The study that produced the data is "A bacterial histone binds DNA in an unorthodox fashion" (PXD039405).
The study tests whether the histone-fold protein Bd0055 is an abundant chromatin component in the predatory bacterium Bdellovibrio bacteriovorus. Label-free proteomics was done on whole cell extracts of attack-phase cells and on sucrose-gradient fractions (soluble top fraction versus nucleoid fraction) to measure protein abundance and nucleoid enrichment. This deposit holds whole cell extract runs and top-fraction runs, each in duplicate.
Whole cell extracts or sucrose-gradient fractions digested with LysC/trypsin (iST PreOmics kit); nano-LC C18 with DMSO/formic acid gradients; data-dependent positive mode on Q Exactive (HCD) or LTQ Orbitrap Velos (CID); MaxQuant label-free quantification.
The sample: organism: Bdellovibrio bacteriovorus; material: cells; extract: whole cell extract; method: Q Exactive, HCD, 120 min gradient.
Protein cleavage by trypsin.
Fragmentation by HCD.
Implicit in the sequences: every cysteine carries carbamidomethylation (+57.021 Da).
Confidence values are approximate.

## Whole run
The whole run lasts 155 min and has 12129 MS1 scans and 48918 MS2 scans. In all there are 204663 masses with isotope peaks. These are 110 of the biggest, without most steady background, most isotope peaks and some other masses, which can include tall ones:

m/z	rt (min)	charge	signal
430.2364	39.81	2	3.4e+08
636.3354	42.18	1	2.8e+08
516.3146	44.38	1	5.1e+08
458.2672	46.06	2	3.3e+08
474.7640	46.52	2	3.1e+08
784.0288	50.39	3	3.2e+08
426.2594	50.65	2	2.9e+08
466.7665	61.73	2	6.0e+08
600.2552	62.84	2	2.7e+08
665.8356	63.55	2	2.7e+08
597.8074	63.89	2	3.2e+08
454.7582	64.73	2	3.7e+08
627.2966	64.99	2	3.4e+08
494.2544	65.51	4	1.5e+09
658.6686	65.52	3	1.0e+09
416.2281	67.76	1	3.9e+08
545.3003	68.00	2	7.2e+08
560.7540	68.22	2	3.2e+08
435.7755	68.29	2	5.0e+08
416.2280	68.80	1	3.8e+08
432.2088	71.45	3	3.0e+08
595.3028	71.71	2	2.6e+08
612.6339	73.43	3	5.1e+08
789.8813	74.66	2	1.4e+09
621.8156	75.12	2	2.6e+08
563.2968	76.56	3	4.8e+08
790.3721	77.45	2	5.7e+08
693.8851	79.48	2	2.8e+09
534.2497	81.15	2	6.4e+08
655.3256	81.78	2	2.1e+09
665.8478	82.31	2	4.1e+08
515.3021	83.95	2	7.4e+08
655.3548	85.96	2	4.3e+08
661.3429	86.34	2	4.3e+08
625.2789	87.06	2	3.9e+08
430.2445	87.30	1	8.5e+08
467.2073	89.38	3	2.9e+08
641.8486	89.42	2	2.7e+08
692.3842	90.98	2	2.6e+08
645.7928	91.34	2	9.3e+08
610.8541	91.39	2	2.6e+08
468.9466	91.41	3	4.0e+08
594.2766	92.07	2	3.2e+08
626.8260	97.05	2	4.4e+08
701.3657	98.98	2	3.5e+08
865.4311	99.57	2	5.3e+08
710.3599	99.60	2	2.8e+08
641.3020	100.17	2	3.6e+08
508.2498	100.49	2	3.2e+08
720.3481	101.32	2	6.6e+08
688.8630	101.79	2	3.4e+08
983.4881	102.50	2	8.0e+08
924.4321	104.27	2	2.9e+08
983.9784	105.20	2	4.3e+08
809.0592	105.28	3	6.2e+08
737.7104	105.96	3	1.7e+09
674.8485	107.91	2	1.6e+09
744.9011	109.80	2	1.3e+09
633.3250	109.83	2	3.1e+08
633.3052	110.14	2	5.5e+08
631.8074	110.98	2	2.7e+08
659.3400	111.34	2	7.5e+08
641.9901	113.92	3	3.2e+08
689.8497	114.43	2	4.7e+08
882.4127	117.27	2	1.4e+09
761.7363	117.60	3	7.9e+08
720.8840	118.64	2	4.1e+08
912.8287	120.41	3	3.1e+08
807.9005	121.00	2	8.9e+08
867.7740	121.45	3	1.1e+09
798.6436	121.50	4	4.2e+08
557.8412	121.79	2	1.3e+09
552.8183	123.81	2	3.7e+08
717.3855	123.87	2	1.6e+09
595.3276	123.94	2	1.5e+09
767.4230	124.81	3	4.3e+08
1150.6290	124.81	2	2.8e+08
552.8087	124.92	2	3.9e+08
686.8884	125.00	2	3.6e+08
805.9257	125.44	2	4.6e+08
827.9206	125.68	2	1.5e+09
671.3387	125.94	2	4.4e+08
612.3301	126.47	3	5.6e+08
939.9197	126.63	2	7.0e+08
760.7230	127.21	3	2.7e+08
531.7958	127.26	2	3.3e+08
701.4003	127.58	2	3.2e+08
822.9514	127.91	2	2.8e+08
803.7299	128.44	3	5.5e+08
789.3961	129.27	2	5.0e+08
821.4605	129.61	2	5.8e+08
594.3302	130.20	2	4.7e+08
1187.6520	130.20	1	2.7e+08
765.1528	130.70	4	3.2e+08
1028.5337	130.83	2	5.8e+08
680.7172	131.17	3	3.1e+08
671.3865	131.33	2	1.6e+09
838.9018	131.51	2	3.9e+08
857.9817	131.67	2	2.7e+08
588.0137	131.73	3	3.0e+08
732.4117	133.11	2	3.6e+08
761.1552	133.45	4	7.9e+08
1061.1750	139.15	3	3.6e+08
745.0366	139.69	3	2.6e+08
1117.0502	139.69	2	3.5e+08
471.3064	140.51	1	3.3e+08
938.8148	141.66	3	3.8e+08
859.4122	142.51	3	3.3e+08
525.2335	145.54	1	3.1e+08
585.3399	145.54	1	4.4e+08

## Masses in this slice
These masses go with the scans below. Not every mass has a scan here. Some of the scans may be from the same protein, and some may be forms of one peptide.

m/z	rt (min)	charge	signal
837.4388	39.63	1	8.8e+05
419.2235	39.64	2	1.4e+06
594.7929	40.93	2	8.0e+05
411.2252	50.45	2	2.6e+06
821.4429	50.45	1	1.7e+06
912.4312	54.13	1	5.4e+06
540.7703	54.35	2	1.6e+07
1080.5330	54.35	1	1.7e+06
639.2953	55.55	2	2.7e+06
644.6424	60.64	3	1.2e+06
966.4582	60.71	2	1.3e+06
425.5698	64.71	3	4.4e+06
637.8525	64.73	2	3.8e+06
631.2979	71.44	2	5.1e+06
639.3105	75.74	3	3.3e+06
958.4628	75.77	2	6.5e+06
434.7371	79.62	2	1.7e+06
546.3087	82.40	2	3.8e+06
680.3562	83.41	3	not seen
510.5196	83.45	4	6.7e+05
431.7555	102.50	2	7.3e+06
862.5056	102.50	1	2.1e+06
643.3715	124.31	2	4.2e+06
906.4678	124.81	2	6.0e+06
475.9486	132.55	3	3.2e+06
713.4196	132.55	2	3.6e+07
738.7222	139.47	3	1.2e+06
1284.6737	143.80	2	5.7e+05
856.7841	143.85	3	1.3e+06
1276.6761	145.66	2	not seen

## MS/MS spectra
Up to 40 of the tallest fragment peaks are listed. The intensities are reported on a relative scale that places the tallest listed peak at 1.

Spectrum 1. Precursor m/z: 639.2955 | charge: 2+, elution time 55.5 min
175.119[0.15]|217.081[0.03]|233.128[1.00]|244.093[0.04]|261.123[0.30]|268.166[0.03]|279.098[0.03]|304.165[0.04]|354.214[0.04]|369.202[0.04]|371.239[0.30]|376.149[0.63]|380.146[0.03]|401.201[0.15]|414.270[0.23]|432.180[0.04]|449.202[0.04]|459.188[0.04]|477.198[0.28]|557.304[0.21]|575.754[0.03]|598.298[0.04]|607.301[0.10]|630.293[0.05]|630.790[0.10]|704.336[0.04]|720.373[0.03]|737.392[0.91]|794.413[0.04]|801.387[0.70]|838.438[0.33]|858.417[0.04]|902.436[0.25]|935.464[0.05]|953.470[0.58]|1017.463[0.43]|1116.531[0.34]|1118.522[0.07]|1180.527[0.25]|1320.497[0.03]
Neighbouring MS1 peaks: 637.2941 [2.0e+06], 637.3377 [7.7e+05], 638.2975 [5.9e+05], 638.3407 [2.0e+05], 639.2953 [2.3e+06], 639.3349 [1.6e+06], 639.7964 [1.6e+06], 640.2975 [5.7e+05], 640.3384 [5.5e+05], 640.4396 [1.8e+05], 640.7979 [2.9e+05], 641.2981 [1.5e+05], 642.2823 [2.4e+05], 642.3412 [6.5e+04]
Best match: PYDTPM(ox)GEPVR
Chance of being right: 99%
From: Putative solute-binding periplasmic protein of ABC transport (ssuA, Q6MJM3)
Peak assignments: 175.119 [y1]; 217.081 [int(DT)]; 233.128 [a2]; 261.123 [b2]; 279.098 [int(YD)]; 354.214 [y3-NH3]; 369.202 [y7-CH4SO 2+]; 371.239 [y3]; 376.149 [b3]; 380.146 [int(YDT)]; 401.201 [y7 2+]; 449.202 [a4]; 459.188 [b4-H2O]; 477.198 [b4]; 557.304 [y5]; 630.293 [p-H2O 2+]; 704.336 [y6]; 737.392 [y7-CH4SO]; 801.387 [y7]; 838.438 [y8-CH4SO]; 902.436 [y8]; 953.470 [y9-CH4SO]; 1017.463 [y9]; 1116.531 [y10-CH4SO]; 1180.527 [y10]

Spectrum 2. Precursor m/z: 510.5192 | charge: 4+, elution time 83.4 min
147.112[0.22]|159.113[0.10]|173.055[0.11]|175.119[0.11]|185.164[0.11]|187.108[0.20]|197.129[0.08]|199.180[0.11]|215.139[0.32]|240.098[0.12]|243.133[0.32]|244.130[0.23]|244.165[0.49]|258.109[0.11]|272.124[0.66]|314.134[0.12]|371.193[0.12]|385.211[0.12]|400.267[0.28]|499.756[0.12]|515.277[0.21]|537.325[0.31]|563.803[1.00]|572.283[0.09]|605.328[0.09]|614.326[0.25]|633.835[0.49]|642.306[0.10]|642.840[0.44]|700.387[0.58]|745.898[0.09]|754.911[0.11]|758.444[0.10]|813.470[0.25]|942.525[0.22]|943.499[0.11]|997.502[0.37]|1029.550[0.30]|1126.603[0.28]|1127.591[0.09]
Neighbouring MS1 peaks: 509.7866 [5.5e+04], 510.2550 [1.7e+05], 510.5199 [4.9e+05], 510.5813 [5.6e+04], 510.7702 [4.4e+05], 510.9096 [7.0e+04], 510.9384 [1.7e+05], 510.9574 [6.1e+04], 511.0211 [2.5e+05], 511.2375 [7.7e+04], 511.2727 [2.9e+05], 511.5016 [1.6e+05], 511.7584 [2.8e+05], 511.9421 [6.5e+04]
Best match: DGVIEQIGTPSEIYHRPK
Chance of being right: 99%
From: ABC-type maltose transport, ATP binding protein (malK, Q6MNM2)
Peak assignments: 147.112 [y1]; 173.055 [b2]; 215.139 [int(IE-CO)]; 240.098 [int(EQ-H2O)]; 243.133 [int(IE)]; 244.130 [a3]; 244.165 [y2]; 258.109 [int(EQ)]; 272.124 [b3]; 314.134 [int(PSE)]; 371.193 [int(IEQ)]; 385.211 [b4]; 400.267 [y3]; 515.277 [y8 2+]; 537.325 [y4]; 563.803 [y9 2+]; 605.328 [y10-H2O 2+]; 614.326 [y10 2+]; 633.835 [y11-H2O 2+]; 642.306 [b6]; 642.840 [y11 2+]; 700.387 [y5]; 813.470 [y6]; 942.525 [y7]; 1029.550 [y8]; 1126.603 [y9]

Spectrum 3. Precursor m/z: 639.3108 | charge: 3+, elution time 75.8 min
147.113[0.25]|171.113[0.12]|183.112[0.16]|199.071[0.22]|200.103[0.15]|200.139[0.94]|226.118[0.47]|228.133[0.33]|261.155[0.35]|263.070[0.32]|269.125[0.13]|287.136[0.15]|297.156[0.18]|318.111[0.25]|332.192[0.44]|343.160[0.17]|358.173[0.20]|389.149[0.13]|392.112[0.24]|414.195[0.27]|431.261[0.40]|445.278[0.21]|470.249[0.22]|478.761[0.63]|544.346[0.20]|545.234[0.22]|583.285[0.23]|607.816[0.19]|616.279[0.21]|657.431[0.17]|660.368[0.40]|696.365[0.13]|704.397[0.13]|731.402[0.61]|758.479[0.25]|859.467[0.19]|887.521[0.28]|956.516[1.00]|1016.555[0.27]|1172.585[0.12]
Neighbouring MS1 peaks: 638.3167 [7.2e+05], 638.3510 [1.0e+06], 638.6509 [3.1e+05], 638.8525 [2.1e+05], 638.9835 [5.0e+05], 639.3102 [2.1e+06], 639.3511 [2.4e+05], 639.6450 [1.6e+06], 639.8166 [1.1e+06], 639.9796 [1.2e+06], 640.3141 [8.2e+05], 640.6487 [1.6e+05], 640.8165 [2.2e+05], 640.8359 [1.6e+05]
Best match: NIDAMAQSEPQASQAINK
Chance of being right: 98%
From: Putative solute-binding periplasmic protein of ABC transport (ssuA, Q6MJM3)
Peak assignments: 147.113 [y1]; 200.103 [int(AQ)]; 200.139 [a2]; 226.118 [int(PQ)]; 228.133 [b2]; 261.155 [y2]; 269.125 [int(AQS-H2O)]; 287.136 [int(AQS)]; 297.156 [int(PQA)]; 318.111 [int(DAM)]; 343.160 [b3]; 358.173 [int(ASQA)]; 389.149 [int(DAMA)]; 414.195 [b4]; 445.278 [y4]; 470.249 [y9-NH3 2+]; 478.761 [y9 2+]; 545.234 [b5]; 583.285 [int(PQASQA)]; 616.279 [b6]; 660.368 [y6]; 731.402 [y7]; 859.467 [y8]; 956.516 [y9]; 1172.585 [y11]
Probably mixed in: M(ox)DEETLIVGQK (2+, m/z 639.82): 263.070 [b2]; 332.192 [y3]; 392.112 [b3]; 431.261 [y4]; 544.346 [y5]; 657.431 [y6]; 758.479 [y7]; 887.521 [y8]; 1016.555 [y9]

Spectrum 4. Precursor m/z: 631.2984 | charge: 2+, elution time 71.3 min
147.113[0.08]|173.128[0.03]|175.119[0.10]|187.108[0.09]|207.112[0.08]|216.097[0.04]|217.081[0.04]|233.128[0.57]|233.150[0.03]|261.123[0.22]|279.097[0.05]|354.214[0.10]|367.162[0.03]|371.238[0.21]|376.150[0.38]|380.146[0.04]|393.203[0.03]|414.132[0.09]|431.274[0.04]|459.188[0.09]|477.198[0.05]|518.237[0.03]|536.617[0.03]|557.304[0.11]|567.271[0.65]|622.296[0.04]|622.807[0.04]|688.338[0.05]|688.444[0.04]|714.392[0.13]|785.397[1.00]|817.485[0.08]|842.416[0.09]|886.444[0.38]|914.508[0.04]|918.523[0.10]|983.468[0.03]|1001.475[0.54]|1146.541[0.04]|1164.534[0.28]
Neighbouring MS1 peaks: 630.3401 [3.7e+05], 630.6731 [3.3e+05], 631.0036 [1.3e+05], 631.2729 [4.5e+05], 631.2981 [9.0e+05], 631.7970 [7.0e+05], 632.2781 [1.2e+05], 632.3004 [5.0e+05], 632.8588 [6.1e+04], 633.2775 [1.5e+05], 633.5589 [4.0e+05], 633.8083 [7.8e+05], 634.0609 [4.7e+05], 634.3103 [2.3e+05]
Relative to scan 1, the neutral mass is about 15.99 Da lighter. Shared peaks include scan 1's b2, b3, b4, y1, y3 and y5. Shifted by that mass, divided by the ion's charge: that scan's y6 to 688.338, y7 to 785.397, y7 2+ to 393.203, y8 to 886.444, y9 to 1001.475.
Best match: PYDTPMGEPVR
Chance of being right: 99%
From: Putative solute-binding periplasmic protein of ABC transport (ssuA, Q6MJM3)
Peak assignments: 175.119 [y1]; 217.081 [int(DT)]; 233.128 [a2]; 261.123 [b2]; 279.097 [int(YD)]; 354.214 [y3-NH3]; 371.238 [y3]; 376.150 [b3]; 380.146 [int(YDT)]; 393.203 [y7 2+]; 459.188 [b4-H2O]; 477.198 [b4]; 557.304 [y5]; 622.296 [p-H2O 2+]; 688.338 [y6]; 785.397 [y7]; 886.444 [y8]; 983.468 [y9-H2O]; 1001.475 [y9]; 1164.534 [y10]

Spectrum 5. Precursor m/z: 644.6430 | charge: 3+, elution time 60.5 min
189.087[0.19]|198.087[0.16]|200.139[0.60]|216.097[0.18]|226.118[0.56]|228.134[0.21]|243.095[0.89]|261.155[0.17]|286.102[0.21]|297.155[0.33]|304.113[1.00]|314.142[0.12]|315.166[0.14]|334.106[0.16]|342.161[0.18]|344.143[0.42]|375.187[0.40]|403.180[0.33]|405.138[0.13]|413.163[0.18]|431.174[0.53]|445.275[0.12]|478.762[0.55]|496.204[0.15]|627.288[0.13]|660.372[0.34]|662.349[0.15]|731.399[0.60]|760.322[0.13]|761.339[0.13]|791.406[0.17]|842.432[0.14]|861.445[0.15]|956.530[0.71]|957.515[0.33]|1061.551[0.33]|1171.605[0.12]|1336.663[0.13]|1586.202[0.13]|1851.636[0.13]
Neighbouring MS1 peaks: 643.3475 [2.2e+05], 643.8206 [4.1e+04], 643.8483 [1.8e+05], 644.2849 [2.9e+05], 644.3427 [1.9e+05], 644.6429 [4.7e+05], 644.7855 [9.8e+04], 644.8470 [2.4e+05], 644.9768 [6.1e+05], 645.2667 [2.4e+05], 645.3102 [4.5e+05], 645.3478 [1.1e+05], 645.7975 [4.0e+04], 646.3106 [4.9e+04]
Relative to scan 3, the neutral mass is about 16.00 Da heavier. The peaks in common include scan 3's b2, y2, y4, y6, y7, y9 and y9 2+.
Best match: NIDAM(ox)AQSEPQASQAINK
Chance of being right: 90%
From: Putative solute-binding periplasmic protein of ABC transport (ssuA, Q6MJM3)
Peak assignments: 200.139 [a2]; 228.134 [b2]; 261.155 [y2]; 297.155 [int(PQA)]; 315.166 [a3]; 334.106 [int(DAM(ox))]; 445.275 [y4]; 478.762 [y9 2+]; 660.372 [y6]; 731.399 [y7]; 760.322 [b7]; 842.432 [y8-NH3]; 956.530 [y9]

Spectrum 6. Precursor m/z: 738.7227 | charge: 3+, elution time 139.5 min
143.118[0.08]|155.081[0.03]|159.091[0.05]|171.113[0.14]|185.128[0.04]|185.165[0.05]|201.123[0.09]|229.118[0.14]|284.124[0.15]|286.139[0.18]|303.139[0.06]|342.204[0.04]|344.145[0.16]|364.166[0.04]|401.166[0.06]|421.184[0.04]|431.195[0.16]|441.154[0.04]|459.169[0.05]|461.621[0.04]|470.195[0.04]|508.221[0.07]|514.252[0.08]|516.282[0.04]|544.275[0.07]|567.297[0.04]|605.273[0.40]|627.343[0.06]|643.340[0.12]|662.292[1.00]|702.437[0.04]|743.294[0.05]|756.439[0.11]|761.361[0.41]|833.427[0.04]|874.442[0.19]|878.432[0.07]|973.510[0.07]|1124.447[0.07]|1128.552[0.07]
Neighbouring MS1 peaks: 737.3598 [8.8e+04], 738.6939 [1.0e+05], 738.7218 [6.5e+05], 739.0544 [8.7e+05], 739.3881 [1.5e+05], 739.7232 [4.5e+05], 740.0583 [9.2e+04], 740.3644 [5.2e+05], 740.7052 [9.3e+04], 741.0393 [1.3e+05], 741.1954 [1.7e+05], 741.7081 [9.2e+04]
Best match: GIDLDIAPGEFLVLVGPSGCGK
Chance of being right: 99%
From: ABC-type maltose transport, ATP binding protein (malK, Q6MNM2)
Peak assignments: 143.118 [a2]; 155.081 [int(PG)]; 171.113 [b2]; 185.128 [int(IA)]; 201.123 [int(ID-CO)]; 229.118 [int(ID)]; 284.124 [int(PGE)]; 286.139 [b3]; 303.139 [y6 2+]; 342.204 [int(IDL)]; 344.145 [int(DLD)]; 364.166 [y3]; 421.184 [y4]; 431.195 [int(PGEF)]; 459.169 [int(PSGCG)]; 508.221 [y5]; 514.252 [b5]; 544.275 [int(PGEFL)]; 605.273 [y6]; 627.343 [b6]; 643.340 [int(PGEFLV)]; 662.292 [y7]; 761.361 [y8]; 874.442 [y9]; 973.510 [y10]; 1128.552 [b11]

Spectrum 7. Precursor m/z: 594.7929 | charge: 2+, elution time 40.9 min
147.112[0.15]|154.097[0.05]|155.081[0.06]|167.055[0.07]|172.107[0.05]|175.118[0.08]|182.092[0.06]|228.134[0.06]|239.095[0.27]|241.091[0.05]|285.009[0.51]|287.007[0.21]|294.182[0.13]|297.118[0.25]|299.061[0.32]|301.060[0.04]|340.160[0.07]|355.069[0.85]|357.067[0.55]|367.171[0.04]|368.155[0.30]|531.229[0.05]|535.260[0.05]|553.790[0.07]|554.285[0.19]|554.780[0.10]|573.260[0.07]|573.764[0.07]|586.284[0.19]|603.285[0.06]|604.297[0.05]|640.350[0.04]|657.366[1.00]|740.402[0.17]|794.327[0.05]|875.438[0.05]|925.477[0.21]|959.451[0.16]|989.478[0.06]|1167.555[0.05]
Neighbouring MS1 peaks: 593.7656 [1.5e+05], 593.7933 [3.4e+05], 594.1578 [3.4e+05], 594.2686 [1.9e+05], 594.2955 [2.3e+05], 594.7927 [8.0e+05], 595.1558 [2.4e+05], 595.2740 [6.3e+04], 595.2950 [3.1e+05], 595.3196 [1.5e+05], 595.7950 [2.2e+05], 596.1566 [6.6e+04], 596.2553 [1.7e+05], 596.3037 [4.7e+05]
Best match: unknown

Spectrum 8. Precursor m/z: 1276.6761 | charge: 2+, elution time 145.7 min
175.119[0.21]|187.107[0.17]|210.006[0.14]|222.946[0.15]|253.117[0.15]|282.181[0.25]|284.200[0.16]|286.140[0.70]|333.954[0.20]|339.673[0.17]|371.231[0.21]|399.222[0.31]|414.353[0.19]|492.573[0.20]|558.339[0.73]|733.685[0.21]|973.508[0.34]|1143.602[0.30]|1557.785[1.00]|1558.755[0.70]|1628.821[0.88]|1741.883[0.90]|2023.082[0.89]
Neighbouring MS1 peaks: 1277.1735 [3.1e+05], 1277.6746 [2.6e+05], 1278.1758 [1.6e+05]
Best match: GIDIMPAIIAGEIDVAASAADAAIAGR
Chance of being right: 90%
From: Putative solute-binding periplasmic protein of ABC transport (ssuA, Q6MJM3)
Peak assignments: 175.119 [y1]; 282.181 [int(PAI)]; 286.140 [b3]; 371.231 [a4]; 399.222 [b4]; 558.339 [y6]; 973.508 [y11]; 1143.602 [y13]; 1557.785 [y17]; 1628.821 [y18]; 1741.883 [y19]; 2023.082 [y22]

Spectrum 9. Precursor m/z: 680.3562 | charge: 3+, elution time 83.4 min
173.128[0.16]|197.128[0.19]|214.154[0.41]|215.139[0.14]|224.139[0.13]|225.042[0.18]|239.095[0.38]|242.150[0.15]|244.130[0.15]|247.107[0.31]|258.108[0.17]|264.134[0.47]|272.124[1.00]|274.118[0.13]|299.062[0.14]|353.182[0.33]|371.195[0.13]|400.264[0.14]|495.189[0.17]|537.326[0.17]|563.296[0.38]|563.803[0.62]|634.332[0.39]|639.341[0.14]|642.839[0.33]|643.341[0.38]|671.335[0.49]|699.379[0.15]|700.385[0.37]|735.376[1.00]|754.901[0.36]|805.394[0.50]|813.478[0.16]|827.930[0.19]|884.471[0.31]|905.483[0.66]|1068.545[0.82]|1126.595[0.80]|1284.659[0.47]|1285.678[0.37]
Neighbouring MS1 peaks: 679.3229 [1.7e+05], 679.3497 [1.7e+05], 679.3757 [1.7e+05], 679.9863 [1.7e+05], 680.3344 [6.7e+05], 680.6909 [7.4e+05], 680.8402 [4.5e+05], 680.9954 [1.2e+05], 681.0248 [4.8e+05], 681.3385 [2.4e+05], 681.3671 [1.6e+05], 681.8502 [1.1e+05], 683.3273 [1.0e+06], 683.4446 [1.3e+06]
Same neutral mass as scan 2, at another charge and at about the same time. Shared peaks include that scan's b3, y3, y4, y5, y6, y9, y9 2+ and y11 2+.
Best match: DGVIEQIGTPSEIYHRPK
Chance of being right: 99%
From: ABC-type maltose transport, ATP binding protein (malK, Q6MNM2)
Peak assignments: 214.154 [int(QI-CO)]; 242.150 [int(QI)]; 244.130 [a3]; 258.108 [int(EQ)]; 272.124 [b3]; 353.182 [int(IEQ-H2O)]; 371.195 [int(IEQ)]; 400.264 [y3]; 537.326 [y4]; 563.803 [y9 2+]; 634.332 [y11-NH3 2+]; 642.839 [y11 2+]; 643.341 [y11 2+ iso1]; 699.379 [y12 2+]; 700.385 [y5]; 754.901 [y13-NH3 2+]; 813.478 [y6]; 827.930 [y14 2+]; 884.471 [y15 2+]; 1126.595 [y9]; 1284.659 [y11]

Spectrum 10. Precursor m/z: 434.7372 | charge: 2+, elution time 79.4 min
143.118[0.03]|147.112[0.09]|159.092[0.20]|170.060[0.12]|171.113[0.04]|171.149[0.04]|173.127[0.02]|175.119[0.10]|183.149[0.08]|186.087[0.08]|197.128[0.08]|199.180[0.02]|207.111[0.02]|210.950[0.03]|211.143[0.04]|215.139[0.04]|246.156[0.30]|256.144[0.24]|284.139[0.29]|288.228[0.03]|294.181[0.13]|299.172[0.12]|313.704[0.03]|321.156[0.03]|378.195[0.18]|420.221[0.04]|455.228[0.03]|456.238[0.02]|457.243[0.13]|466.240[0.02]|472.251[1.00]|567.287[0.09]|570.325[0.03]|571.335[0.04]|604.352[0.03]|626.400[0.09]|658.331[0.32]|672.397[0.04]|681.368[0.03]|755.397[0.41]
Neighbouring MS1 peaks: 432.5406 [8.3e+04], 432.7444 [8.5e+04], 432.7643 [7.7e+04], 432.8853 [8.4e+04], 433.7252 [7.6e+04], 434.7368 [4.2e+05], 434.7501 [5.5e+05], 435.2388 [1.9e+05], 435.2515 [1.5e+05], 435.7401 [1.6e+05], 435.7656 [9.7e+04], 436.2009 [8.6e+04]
Best match: IPWPEAR
Chance of being right: 99%
From: ABC-type maltose transport, ATP binding protein (malK, Q6MNM2)
Peak assignments: 159.092 [immonium W]; 175.119 [y1]; 183.149 [a2]; 211.143 [b2]; 246.156 [y2]; 256.144 [int(PW-CO)]; 284.139 [int(PW)]; 321.156 [y5-NH3 2+]; 378.195 [y6 2+]; 455.228 [y4-NH3]; 472.251 [y4]; 658.331 [y5]

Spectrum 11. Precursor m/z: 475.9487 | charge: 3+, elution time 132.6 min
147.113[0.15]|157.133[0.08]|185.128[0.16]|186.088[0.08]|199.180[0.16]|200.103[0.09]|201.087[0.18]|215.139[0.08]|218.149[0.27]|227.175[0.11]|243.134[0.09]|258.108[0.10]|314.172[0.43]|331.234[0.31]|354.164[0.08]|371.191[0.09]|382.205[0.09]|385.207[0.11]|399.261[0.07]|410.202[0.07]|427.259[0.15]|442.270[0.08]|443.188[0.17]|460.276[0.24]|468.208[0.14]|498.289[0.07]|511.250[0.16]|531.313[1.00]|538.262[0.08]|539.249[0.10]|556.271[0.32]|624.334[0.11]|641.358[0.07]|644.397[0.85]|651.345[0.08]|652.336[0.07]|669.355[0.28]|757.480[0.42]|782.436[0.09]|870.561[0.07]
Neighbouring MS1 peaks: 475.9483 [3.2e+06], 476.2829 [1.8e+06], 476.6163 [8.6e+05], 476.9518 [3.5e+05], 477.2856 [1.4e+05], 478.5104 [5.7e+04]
Best match: GGAQELLLLAELAK
Chance of being right: 99%
From: Putative solute-binding periplasmic protein of ABC transport (ssuA, Q6MJM3)
Peak assignments: 147.113 [y1]; 157.133 [int(LA-CO)]; 185.128 [int(LA)]; 186.088 [b3]; 199.180 [int(LL-CO)]; 200.103 [int(AQ)]; 201.087 [int(AE)]; 215.139 [int(EL-CO)]; 218.149 [y2]; 227.175 [int(LL)]; 243.134 [int(EL)]; 258.108 [int(QE)]; 314.172 [int(LAE)]; 331.234 [y3]; 371.191 [int(QEL)]; 385.207 [int(AELA)]; 443.188 [b5]; 460.276 [y4]; 531.313 [y5]; 538.262 [b6-H2O]; 539.249 [b6-NH3]; 556.271 [b6]; 641.358 [a7]; 644.397 [y6]; 651.345 [b7-H2O]; 669.355 [b7]; 757.480 [y7]; 782.436 [b8]; 870.561 [y8]

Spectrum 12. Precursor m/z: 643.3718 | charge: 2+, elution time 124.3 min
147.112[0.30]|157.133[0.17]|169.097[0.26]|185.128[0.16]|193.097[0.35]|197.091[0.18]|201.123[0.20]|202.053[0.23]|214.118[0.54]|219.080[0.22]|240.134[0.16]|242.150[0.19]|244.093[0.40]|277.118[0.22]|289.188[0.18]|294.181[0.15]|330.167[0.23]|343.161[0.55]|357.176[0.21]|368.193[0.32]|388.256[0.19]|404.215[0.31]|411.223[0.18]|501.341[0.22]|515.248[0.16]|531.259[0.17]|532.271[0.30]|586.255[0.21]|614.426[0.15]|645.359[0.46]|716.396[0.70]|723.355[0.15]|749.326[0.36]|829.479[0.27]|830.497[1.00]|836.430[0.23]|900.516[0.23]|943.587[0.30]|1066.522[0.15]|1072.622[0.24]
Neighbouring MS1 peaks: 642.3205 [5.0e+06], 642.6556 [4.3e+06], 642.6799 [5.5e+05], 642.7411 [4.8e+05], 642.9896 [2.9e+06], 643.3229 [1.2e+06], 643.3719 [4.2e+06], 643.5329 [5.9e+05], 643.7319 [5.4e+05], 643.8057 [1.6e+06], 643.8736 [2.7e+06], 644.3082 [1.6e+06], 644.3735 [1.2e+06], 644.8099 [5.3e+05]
Best match: VNEISELLQIK
Chance of being right: 99%
From: ABC-type maltose transport, ATP binding protein (malK, Q6MNM2)
Peak assignments: 147.112 [y1]; 197.091 [b2-NH3]; 214.118 [b2]; 330.167 [int(EIS)]; 343.161 [b3]; 357.176 [int(NEI)]; 388.256 [y3]; 501.341 [y4]; 614.426 [y5]; 830.497 [y7]; 943.587 [y8]; 1072.622 [y9]

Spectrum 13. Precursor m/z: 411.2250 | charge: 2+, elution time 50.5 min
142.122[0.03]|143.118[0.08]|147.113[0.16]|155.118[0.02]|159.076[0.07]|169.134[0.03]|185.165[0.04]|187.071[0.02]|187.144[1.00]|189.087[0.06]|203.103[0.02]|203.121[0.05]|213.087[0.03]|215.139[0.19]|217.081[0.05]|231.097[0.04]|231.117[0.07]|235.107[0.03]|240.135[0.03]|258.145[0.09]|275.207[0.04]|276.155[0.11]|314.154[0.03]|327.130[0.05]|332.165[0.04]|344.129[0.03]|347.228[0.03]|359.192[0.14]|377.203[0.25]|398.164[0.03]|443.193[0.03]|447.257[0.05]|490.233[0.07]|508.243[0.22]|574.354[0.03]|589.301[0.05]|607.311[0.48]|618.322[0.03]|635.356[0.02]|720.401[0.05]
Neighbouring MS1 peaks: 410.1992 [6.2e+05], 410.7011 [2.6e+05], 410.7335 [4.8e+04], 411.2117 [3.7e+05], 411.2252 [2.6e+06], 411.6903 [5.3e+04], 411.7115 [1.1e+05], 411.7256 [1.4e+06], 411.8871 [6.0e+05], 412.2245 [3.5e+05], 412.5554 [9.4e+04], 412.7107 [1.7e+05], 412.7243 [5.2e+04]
Best match: TLVMTEK
Chance of being right: 99%
From: Putative solute-binding periplasmic protein of ABC transport (ssuA, Q6MJM3)
Peak assignments: 147.113 [y1]; 187.144 [a2]; 203.103 [int(TE-CO)]; 203.121 [int(VM-CO)]; 213.087 [int(TE-H2O)]; 215.139 [b2]; 231.097 [int(TE)]; 231.117 [int(VM)]; 258.145 [y2-H2O]; 276.155 [y2]; 314.154 [int(VMT-H2O)]; 332.165 [int(VMT)]; 359.192 [y3-H2O]; 377.203 [y3]; 490.233 [y4-H2O]; 508.243 [y4]; 589.301 [y5-H2O]; 607.311 [y5]; 720.401 [y6]

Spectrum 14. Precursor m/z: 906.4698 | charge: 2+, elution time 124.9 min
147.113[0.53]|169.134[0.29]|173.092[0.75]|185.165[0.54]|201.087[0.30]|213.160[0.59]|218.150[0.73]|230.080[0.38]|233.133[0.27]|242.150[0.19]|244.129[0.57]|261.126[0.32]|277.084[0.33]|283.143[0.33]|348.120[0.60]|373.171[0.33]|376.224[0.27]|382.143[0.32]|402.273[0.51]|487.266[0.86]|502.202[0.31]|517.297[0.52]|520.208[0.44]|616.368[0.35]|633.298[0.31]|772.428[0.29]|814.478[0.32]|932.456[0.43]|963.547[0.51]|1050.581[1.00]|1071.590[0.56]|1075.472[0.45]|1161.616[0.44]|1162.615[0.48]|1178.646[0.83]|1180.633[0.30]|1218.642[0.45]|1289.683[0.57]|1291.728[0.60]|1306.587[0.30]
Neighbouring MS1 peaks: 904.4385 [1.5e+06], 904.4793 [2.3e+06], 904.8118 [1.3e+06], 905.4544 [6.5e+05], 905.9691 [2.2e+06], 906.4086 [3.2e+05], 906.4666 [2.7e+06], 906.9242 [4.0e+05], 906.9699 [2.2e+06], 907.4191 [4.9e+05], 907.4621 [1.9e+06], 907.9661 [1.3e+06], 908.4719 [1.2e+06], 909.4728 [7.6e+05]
Best match: IVYM(ox)AFADLNQALQAK
Chance of being right: 95%
From: Putative solute-binding periplasmic protein of ABC transport (ssuA, Q6MJM3)
Peak assignments: 147.113 [y1]; 185.165 [a2]; 213.160 [b2]; 218.150 [y2]; 376.224 [b3]; 382.143 [int(YM(ox)A)]; 772.428 [y7]; 1071.590 [y10]; 1218.642 [y11]; 1289.683 [y12]
Probably mixed in: TAAEM(ox)IQSSFLVDAIAK (2+, m/z 905.97): 173.092 [b2]; 244.129 [b3]; 373.171 [b4]; 402.273 [y4]; 517.297 [y5]; 520.208 [b5]; 616.368 [y6]; 963.547 [y9]; 1050.581 [y10]; 1178.646 [y11]; 1291.728 [y12]

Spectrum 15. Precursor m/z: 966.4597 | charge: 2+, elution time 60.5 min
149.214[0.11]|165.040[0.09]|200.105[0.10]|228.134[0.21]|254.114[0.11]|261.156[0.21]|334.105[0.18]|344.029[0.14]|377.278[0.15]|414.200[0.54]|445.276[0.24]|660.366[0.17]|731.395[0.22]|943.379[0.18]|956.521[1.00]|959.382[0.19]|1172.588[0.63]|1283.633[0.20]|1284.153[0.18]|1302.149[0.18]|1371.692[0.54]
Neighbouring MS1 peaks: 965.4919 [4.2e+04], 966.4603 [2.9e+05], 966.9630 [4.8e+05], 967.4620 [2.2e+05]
Same neutral mass as scan 5, at another charge and at about the same time. Shared peaks include that scan's b2, y2, y4, y6, y7 and y9.
Best match: NIDAM(ox)AQSEPQASQAINK
Chance of being right: 99%
From: Putative solute-binding periplasmic protein of ABC transport (ssuA, Q6MJM3)
Peak assignments: 228.134 [b2]; 261.156 [y2]; 334.105 [int(DAM(ox))]; 414.200 [b4]; 445.276 [y4]; 660.366 [y6]; 731.395 [y7]; 956.521 [y9]; 959.382 [b9-NH3]; 1172.588 [y11]; 1283.633 [y12-NH3]; 1371.692 [y13]

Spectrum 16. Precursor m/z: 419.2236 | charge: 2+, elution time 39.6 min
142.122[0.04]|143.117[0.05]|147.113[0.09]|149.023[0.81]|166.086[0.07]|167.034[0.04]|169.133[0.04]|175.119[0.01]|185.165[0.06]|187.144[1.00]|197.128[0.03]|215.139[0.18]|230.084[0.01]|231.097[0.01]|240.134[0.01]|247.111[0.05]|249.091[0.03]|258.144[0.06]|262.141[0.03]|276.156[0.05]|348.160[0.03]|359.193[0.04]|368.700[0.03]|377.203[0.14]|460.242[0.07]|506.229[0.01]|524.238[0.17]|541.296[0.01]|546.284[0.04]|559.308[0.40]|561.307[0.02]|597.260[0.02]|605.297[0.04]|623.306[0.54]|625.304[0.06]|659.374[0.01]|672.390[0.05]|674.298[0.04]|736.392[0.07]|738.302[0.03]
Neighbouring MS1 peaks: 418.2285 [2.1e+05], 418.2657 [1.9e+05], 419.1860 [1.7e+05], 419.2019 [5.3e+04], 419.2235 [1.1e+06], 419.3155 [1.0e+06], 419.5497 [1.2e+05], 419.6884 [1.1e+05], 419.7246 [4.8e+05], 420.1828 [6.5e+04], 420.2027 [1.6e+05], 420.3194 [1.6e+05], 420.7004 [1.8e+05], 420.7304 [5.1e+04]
Compared with scan 13, this peptide measures about 16.00 Da heavier. The peaks in common include that scan's b2, y1, y2 and y3. Moved by the same mass: scan 13's y4 to 524.238, y5 to 623.306, y6 to 736.392.
Best match: TLVM(ox)TEK
Chance of being right: 99%
From: Putative solute-binding periplasmic protein of ABC transport (ssuA, Q6MJM3)
Peak assignments: 147.113 [y1]; 187.144 [a2]; 197.128 [b2-H2O]; 215.139 [b2]; 231.097 [int(TE)]; 247.111 [int(VM(ox))]; 249.091 [int(M(ox)T)]; 258.144 [y2-H2O]; 276.156 [y2]; 348.160 [int(VM(ox)T)]; 359.193 [y3-H2O]; 368.700 [y6 2+]; 377.203 [y3]; 460.242 [y4-CH4SO]; 506.229 [y4-H2O]; 524.238 [y4]; 559.308 [y5-CH4SO]; 605.297 [y5-H2O]; 623.306 [y5]; 672.390 [y6-CH4SO]; 736.392 [y6]

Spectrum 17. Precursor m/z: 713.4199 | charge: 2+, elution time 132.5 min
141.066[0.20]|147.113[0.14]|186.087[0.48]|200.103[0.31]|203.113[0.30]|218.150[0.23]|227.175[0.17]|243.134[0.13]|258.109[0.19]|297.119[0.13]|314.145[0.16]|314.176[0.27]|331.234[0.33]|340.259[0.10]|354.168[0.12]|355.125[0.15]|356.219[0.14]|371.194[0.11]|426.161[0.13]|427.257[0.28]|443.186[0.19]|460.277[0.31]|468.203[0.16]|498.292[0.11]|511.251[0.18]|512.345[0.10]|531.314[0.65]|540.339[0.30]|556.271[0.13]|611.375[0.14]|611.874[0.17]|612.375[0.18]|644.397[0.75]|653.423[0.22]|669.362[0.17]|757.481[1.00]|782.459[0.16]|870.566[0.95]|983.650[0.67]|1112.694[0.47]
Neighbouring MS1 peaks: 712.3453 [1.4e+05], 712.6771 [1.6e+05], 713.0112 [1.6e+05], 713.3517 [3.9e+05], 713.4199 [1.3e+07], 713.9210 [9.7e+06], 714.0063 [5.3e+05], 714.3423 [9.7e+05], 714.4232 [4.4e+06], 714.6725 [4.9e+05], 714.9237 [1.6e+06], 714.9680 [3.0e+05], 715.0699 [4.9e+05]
Same neutral mass as scan 11, in a different charge state and at about the same time. Recurring here: scan 11's y1, y2, y3, y4, y5, y6, y7 and y8.
Best match: GGAQELLLLAELAK
Chance of being right: 99%
From: Putative solute-binding periplasmic protein of ABC transport (ssuA, Q6MJM3)
Peak assignments: 147.113 [y1]; 186.087 [b3]; 200.103 [int(AQ)]; 218.150 [y2]; 227.175 [int(LL)]; 243.134 [int(EL)]; 258.109 [int(QE)]; 297.119 [b4-NH3]; 314.145 [b4]; 331.234 [y3]; 340.259 [int(LLL)]; 356.219 [int(ELL)]; 371.194 [int(QEL)]; 426.161 [b5-NH3]; 427.257 [int(LLAE)]; 443.186 [b5]; 460.277 [y4]; 531.314 [y5]; 556.271 [b6]; 611.874 [y11-H2O 2+]; 612.375 [y11-H2O 2+ iso1]; 644.397 [y6]; 669.362 [b7]; 757.481 [y7]; 870.566 [y8]; 983.650 [y9]; 1112.694 [y10]

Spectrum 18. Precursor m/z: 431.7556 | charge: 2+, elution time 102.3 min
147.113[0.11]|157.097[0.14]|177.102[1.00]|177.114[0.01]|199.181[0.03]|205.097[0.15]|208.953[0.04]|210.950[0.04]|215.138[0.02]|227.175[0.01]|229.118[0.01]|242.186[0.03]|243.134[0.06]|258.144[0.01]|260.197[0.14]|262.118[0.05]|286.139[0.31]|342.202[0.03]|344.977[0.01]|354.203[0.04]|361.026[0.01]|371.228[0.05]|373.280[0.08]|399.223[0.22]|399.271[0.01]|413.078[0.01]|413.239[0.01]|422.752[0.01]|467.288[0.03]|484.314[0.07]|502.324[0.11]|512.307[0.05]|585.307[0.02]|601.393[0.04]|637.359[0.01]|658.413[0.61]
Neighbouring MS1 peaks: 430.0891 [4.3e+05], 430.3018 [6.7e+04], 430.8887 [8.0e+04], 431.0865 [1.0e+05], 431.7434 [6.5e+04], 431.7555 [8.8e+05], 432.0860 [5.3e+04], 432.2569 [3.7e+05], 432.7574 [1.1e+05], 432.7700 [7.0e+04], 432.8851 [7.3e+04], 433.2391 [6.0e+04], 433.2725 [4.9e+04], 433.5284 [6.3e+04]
Best match: GFGVELLK
Chance of being right: 99%
From: Putative solute-binding periplasmic protein of ABC transport (ssuA, Q6MJM3)
Peak assignments: 147.113 [y1]; 157.097 [int(GV)]; 177.102 [a2]; 199.181 [int(LL-CO)]; 205.097 [b2]; 215.138 [int(EL-CO)]; 227.175 [int(LL)]; 229.118 [int(VE)]; 242.186 [y2-H2O]; 243.134 [int(EL)]; 260.197 [y2]; 262.118 [b3]; 286.139 [int(GVE)]; 342.202 [int(VEL)]; 373.280 [y3]; 399.223 [int(GVEL)]; 422.752 [p-H2O 2+]; 484.314 [y4-H2O]; 502.324 [y4]; 585.307 [b6-H2O]; 601.393 [y5]; 658.413 [y6]

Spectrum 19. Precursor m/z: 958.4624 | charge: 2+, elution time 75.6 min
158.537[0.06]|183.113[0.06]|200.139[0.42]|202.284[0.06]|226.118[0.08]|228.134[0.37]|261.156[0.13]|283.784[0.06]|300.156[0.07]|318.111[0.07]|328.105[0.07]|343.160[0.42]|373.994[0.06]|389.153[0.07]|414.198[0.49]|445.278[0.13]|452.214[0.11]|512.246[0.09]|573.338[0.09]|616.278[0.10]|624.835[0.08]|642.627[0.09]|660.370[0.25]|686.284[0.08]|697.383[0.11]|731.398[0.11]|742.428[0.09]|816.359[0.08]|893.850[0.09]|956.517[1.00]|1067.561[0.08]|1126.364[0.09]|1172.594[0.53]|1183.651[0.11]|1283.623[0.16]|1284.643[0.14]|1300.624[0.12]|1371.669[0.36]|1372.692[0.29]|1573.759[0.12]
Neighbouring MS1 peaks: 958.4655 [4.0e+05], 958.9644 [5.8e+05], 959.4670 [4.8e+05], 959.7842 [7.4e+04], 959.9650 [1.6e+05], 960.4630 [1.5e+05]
Same neutral mass as scan 3, in a different charge state and at about the same time. The peaks in common include scan 3's b4, b6, y2, y4, y6, y7, y9 and y11.
Best match: NIDAMAQSEPQASQAINK
Chance of being right: 99%
From: Putative solute-binding periplasmic protein of ABC transport (ssuA, Q6MJM3)
Peak assignments: 200.139 [a2]; 226.118 [int(PQ)]; 228.134 [b2]; 261.156 [y2]; 300.156 [int(IDA)]; 318.111 [int(DAM)]; 343.160 [b3]; 414.198 [b4]; 445.278 [y4]; 512.246 [int(PQASQ)]; 573.338 [y5]; 616.278 [b6]; 660.370 [y6]; 731.398 [y7]; 956.517 [y9]; 1067.561 [y10-H2O]; 1172.594 [y11]; 1283.623 [y12-NH3]; 1300.624 [y12]; 1371.669 [y13]; 1573.759 [y15]

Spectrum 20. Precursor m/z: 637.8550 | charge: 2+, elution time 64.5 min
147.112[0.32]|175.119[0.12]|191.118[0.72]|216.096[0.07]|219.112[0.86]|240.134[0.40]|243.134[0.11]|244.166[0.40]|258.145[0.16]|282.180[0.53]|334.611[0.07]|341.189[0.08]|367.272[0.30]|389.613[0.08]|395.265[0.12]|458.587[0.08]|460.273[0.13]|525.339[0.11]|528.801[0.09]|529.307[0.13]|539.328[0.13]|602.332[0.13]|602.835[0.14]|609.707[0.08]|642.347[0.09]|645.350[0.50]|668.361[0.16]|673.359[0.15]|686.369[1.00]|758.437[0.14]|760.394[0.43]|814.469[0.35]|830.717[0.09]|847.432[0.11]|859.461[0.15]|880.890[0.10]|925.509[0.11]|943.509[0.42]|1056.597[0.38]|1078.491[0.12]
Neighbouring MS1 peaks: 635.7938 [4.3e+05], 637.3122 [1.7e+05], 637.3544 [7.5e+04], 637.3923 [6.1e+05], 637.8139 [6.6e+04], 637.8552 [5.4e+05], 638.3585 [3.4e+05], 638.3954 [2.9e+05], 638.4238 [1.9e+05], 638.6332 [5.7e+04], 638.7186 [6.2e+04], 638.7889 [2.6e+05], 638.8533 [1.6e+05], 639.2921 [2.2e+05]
Best match: AFIEKPELAEK
Chance of being right: 99%
From: Putative solute-binding periplasmic protein of ABC transport (ssuA, Q6MJM3)
Peak assignments: 147.112 [y1]; 191.118 [a2]; 219.112 [b2]; 243.134 [int(IE)]; 258.145 [y2-H2O]; 460.273 [y4]; 528.801 [y9 2+]; 602.332 [y10 2+]; 602.835 [y10 2+ iso1]; 668.361 [y6-H2O]; 686.369 [y6]; 814.469 [y7]; 925.509 [y8-H2O]; 943.509 [y8]; 1056.597 [y9]

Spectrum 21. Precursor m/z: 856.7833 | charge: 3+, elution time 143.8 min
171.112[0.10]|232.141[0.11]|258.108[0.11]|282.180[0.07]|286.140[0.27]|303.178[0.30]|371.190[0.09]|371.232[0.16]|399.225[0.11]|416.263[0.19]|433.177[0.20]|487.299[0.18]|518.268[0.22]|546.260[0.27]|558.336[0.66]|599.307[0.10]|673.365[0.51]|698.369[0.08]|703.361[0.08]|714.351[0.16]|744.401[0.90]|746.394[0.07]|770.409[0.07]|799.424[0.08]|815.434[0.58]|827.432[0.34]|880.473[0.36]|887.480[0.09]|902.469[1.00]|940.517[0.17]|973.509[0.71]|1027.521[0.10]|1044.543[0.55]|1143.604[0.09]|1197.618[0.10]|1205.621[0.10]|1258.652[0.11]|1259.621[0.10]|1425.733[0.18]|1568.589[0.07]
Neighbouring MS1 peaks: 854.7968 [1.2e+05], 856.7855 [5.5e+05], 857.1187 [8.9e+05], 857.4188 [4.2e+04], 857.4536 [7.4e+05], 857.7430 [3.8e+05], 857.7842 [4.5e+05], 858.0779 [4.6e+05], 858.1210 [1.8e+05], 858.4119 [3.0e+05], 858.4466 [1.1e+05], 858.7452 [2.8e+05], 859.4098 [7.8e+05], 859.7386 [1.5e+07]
Compared with scan 8, the neutral mass is about 15.99 Da heavier. Shared peaks include that scan's b3, b4, y6, y11 and y13.
Best match: GIDIM(ox)PAIIAGEIDVAASAADAAIAGR
Chance of being right: 99%
From: Putative solute-binding periplasmic protein of ABC transport (ssuA, Q6MJM3)
Peak assignments: 171.112 [b2]; 232.141 [y2]; 258.108 [int(AGE)]; 282.180 [int(PAI)]; 286.140 [b3]; 303.178 [y3]; 371.190 [int(IAGE)]; 371.232 [a4]; 399.225 [b4]; 416.263 [y4]; 487.299 [y5]; 518.268 [a5]; 546.260 [b5]; 558.336 [y6]; 673.365 [y7]; 714.351 [b7]; 744.401 [y8]; 815.434 [y9]; 827.432 [b8]; 902.469 [y10]; 940.517 [b9]; 973.509 [y11]; 1027.521 [y12-NH3]; 1044.543 [y12]; 1143.604 [y13]; 1197.618 [b12]; 1425.733 [b14]

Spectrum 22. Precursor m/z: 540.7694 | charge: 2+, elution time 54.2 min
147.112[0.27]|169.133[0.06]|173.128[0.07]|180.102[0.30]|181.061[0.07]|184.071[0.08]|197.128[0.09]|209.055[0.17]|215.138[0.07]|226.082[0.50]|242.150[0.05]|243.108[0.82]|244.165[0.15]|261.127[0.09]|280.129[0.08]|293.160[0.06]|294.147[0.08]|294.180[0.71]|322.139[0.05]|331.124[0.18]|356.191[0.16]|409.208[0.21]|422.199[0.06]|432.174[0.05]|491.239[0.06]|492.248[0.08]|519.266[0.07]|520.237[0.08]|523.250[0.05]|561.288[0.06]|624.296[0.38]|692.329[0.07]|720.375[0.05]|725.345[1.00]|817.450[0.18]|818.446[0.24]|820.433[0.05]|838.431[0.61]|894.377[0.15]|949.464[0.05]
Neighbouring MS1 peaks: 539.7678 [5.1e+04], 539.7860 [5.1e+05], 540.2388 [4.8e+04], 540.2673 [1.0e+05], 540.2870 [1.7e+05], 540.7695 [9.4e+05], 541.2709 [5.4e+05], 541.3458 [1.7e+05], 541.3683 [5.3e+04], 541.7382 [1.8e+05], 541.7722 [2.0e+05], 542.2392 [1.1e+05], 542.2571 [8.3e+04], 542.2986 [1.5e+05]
Best match: NQITSQDFK
Chance of being right: 99%
From: Putative solute-binding periplasmic protein of ABC transport (ssuA, Q6MJM3)
Peak assignments: 147.112 [y1]; 197.128 [int(IT-H2O)]; 215.138 [int(IT)]; 226.082 [b2-NH3]; 242.150 [int(QI)]; 243.108 [b2]; 294.180 [y2]; 331.124 [int(SQD)]; 356.191 [b3]; 409.208 [y3]; 432.174 [int(TSQD)]; 520.237 [y4-NH3]; 624.296 [y5]; 725.345 [y6]; 838.431 [y7]; 949.464 [y8-NH3]

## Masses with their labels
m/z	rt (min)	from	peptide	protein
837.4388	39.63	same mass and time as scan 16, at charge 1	TLVM(ox)TEK	ssuA
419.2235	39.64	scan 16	TLVM(ox)TEK	ssuA
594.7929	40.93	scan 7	no label	-
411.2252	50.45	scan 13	TLVMTEK	ssuA
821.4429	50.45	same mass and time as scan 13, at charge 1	TLVMTEK	ssuA
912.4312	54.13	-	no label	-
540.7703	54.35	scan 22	NQITSQDFK	ssuA
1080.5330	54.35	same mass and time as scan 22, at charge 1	NQITSQDFK	ssuA
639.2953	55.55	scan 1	PYDTPM(ox)GEPVR	ssuA
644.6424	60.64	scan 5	NIDAM(ox)AQSEPQASQAINK	ssuA
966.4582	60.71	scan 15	NIDAM(ox)AQSEPQASQAINK	ssuA
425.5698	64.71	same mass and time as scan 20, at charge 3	AFIEKPELAEK	ssuA
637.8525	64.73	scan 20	AFIEKPELAEK	ssuA
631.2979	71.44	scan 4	PYDTPMGEPVR	ssuA
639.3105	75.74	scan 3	NIDAMAQSEPQASQAINK	ssuA
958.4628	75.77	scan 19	NIDAMAQSEPQASQAINK	ssuA
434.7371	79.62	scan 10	IPWPEAR	malK
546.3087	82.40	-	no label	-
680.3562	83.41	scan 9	DGVIEQIGTPSEIYHRPK	malK
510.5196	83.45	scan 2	DGVIEQIGTPSEIYHRPK	malK
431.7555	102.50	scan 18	GFGVELLK	ssuA
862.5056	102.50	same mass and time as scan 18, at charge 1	GFGVELLK	ssuA
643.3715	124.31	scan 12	VNEISELLQIK	malK
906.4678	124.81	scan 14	IVYM(ox)AFADLNQALQAK	ssuA
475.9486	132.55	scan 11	GGAQELLLLAELAK	ssuA
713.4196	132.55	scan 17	GGAQELLLLAELAK	ssuA
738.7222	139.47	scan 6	GIDLDIAPGEFLVLVGPSGCGK	malK
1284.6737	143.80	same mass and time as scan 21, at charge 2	GIDIM(ox)PAIIAGEIDVAASAADAAIAGR	ssuA
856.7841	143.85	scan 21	GIDIM(ox)PAIIAGEIDVAASAADAAIAGR	ssuA
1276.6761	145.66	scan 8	GIDIMPAIIAGEIDVAASAADAAIAGR	ssuA

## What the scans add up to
- Scans 1, 3, 4, 5, 8, 11, 13, 14, 15, 16, 17, 18, 19, 20, 21 and 22: 9 peptides of Putative solute-binding periplasmic protein of ABC transport (ssuA, Q6MJM3). These scans cover residues 81-107, 150-163, 178-237, 259-269 and 278-286 of its 343 residues.
- Scans 2, 6, 9, 10 and 12: 4 peptides of ABC-type maltose transport, ATP binding protein (malK, Q6MNM2). These scans cover residues 21-42, 114-124, 209-226 and 250-256 of its 347 residues.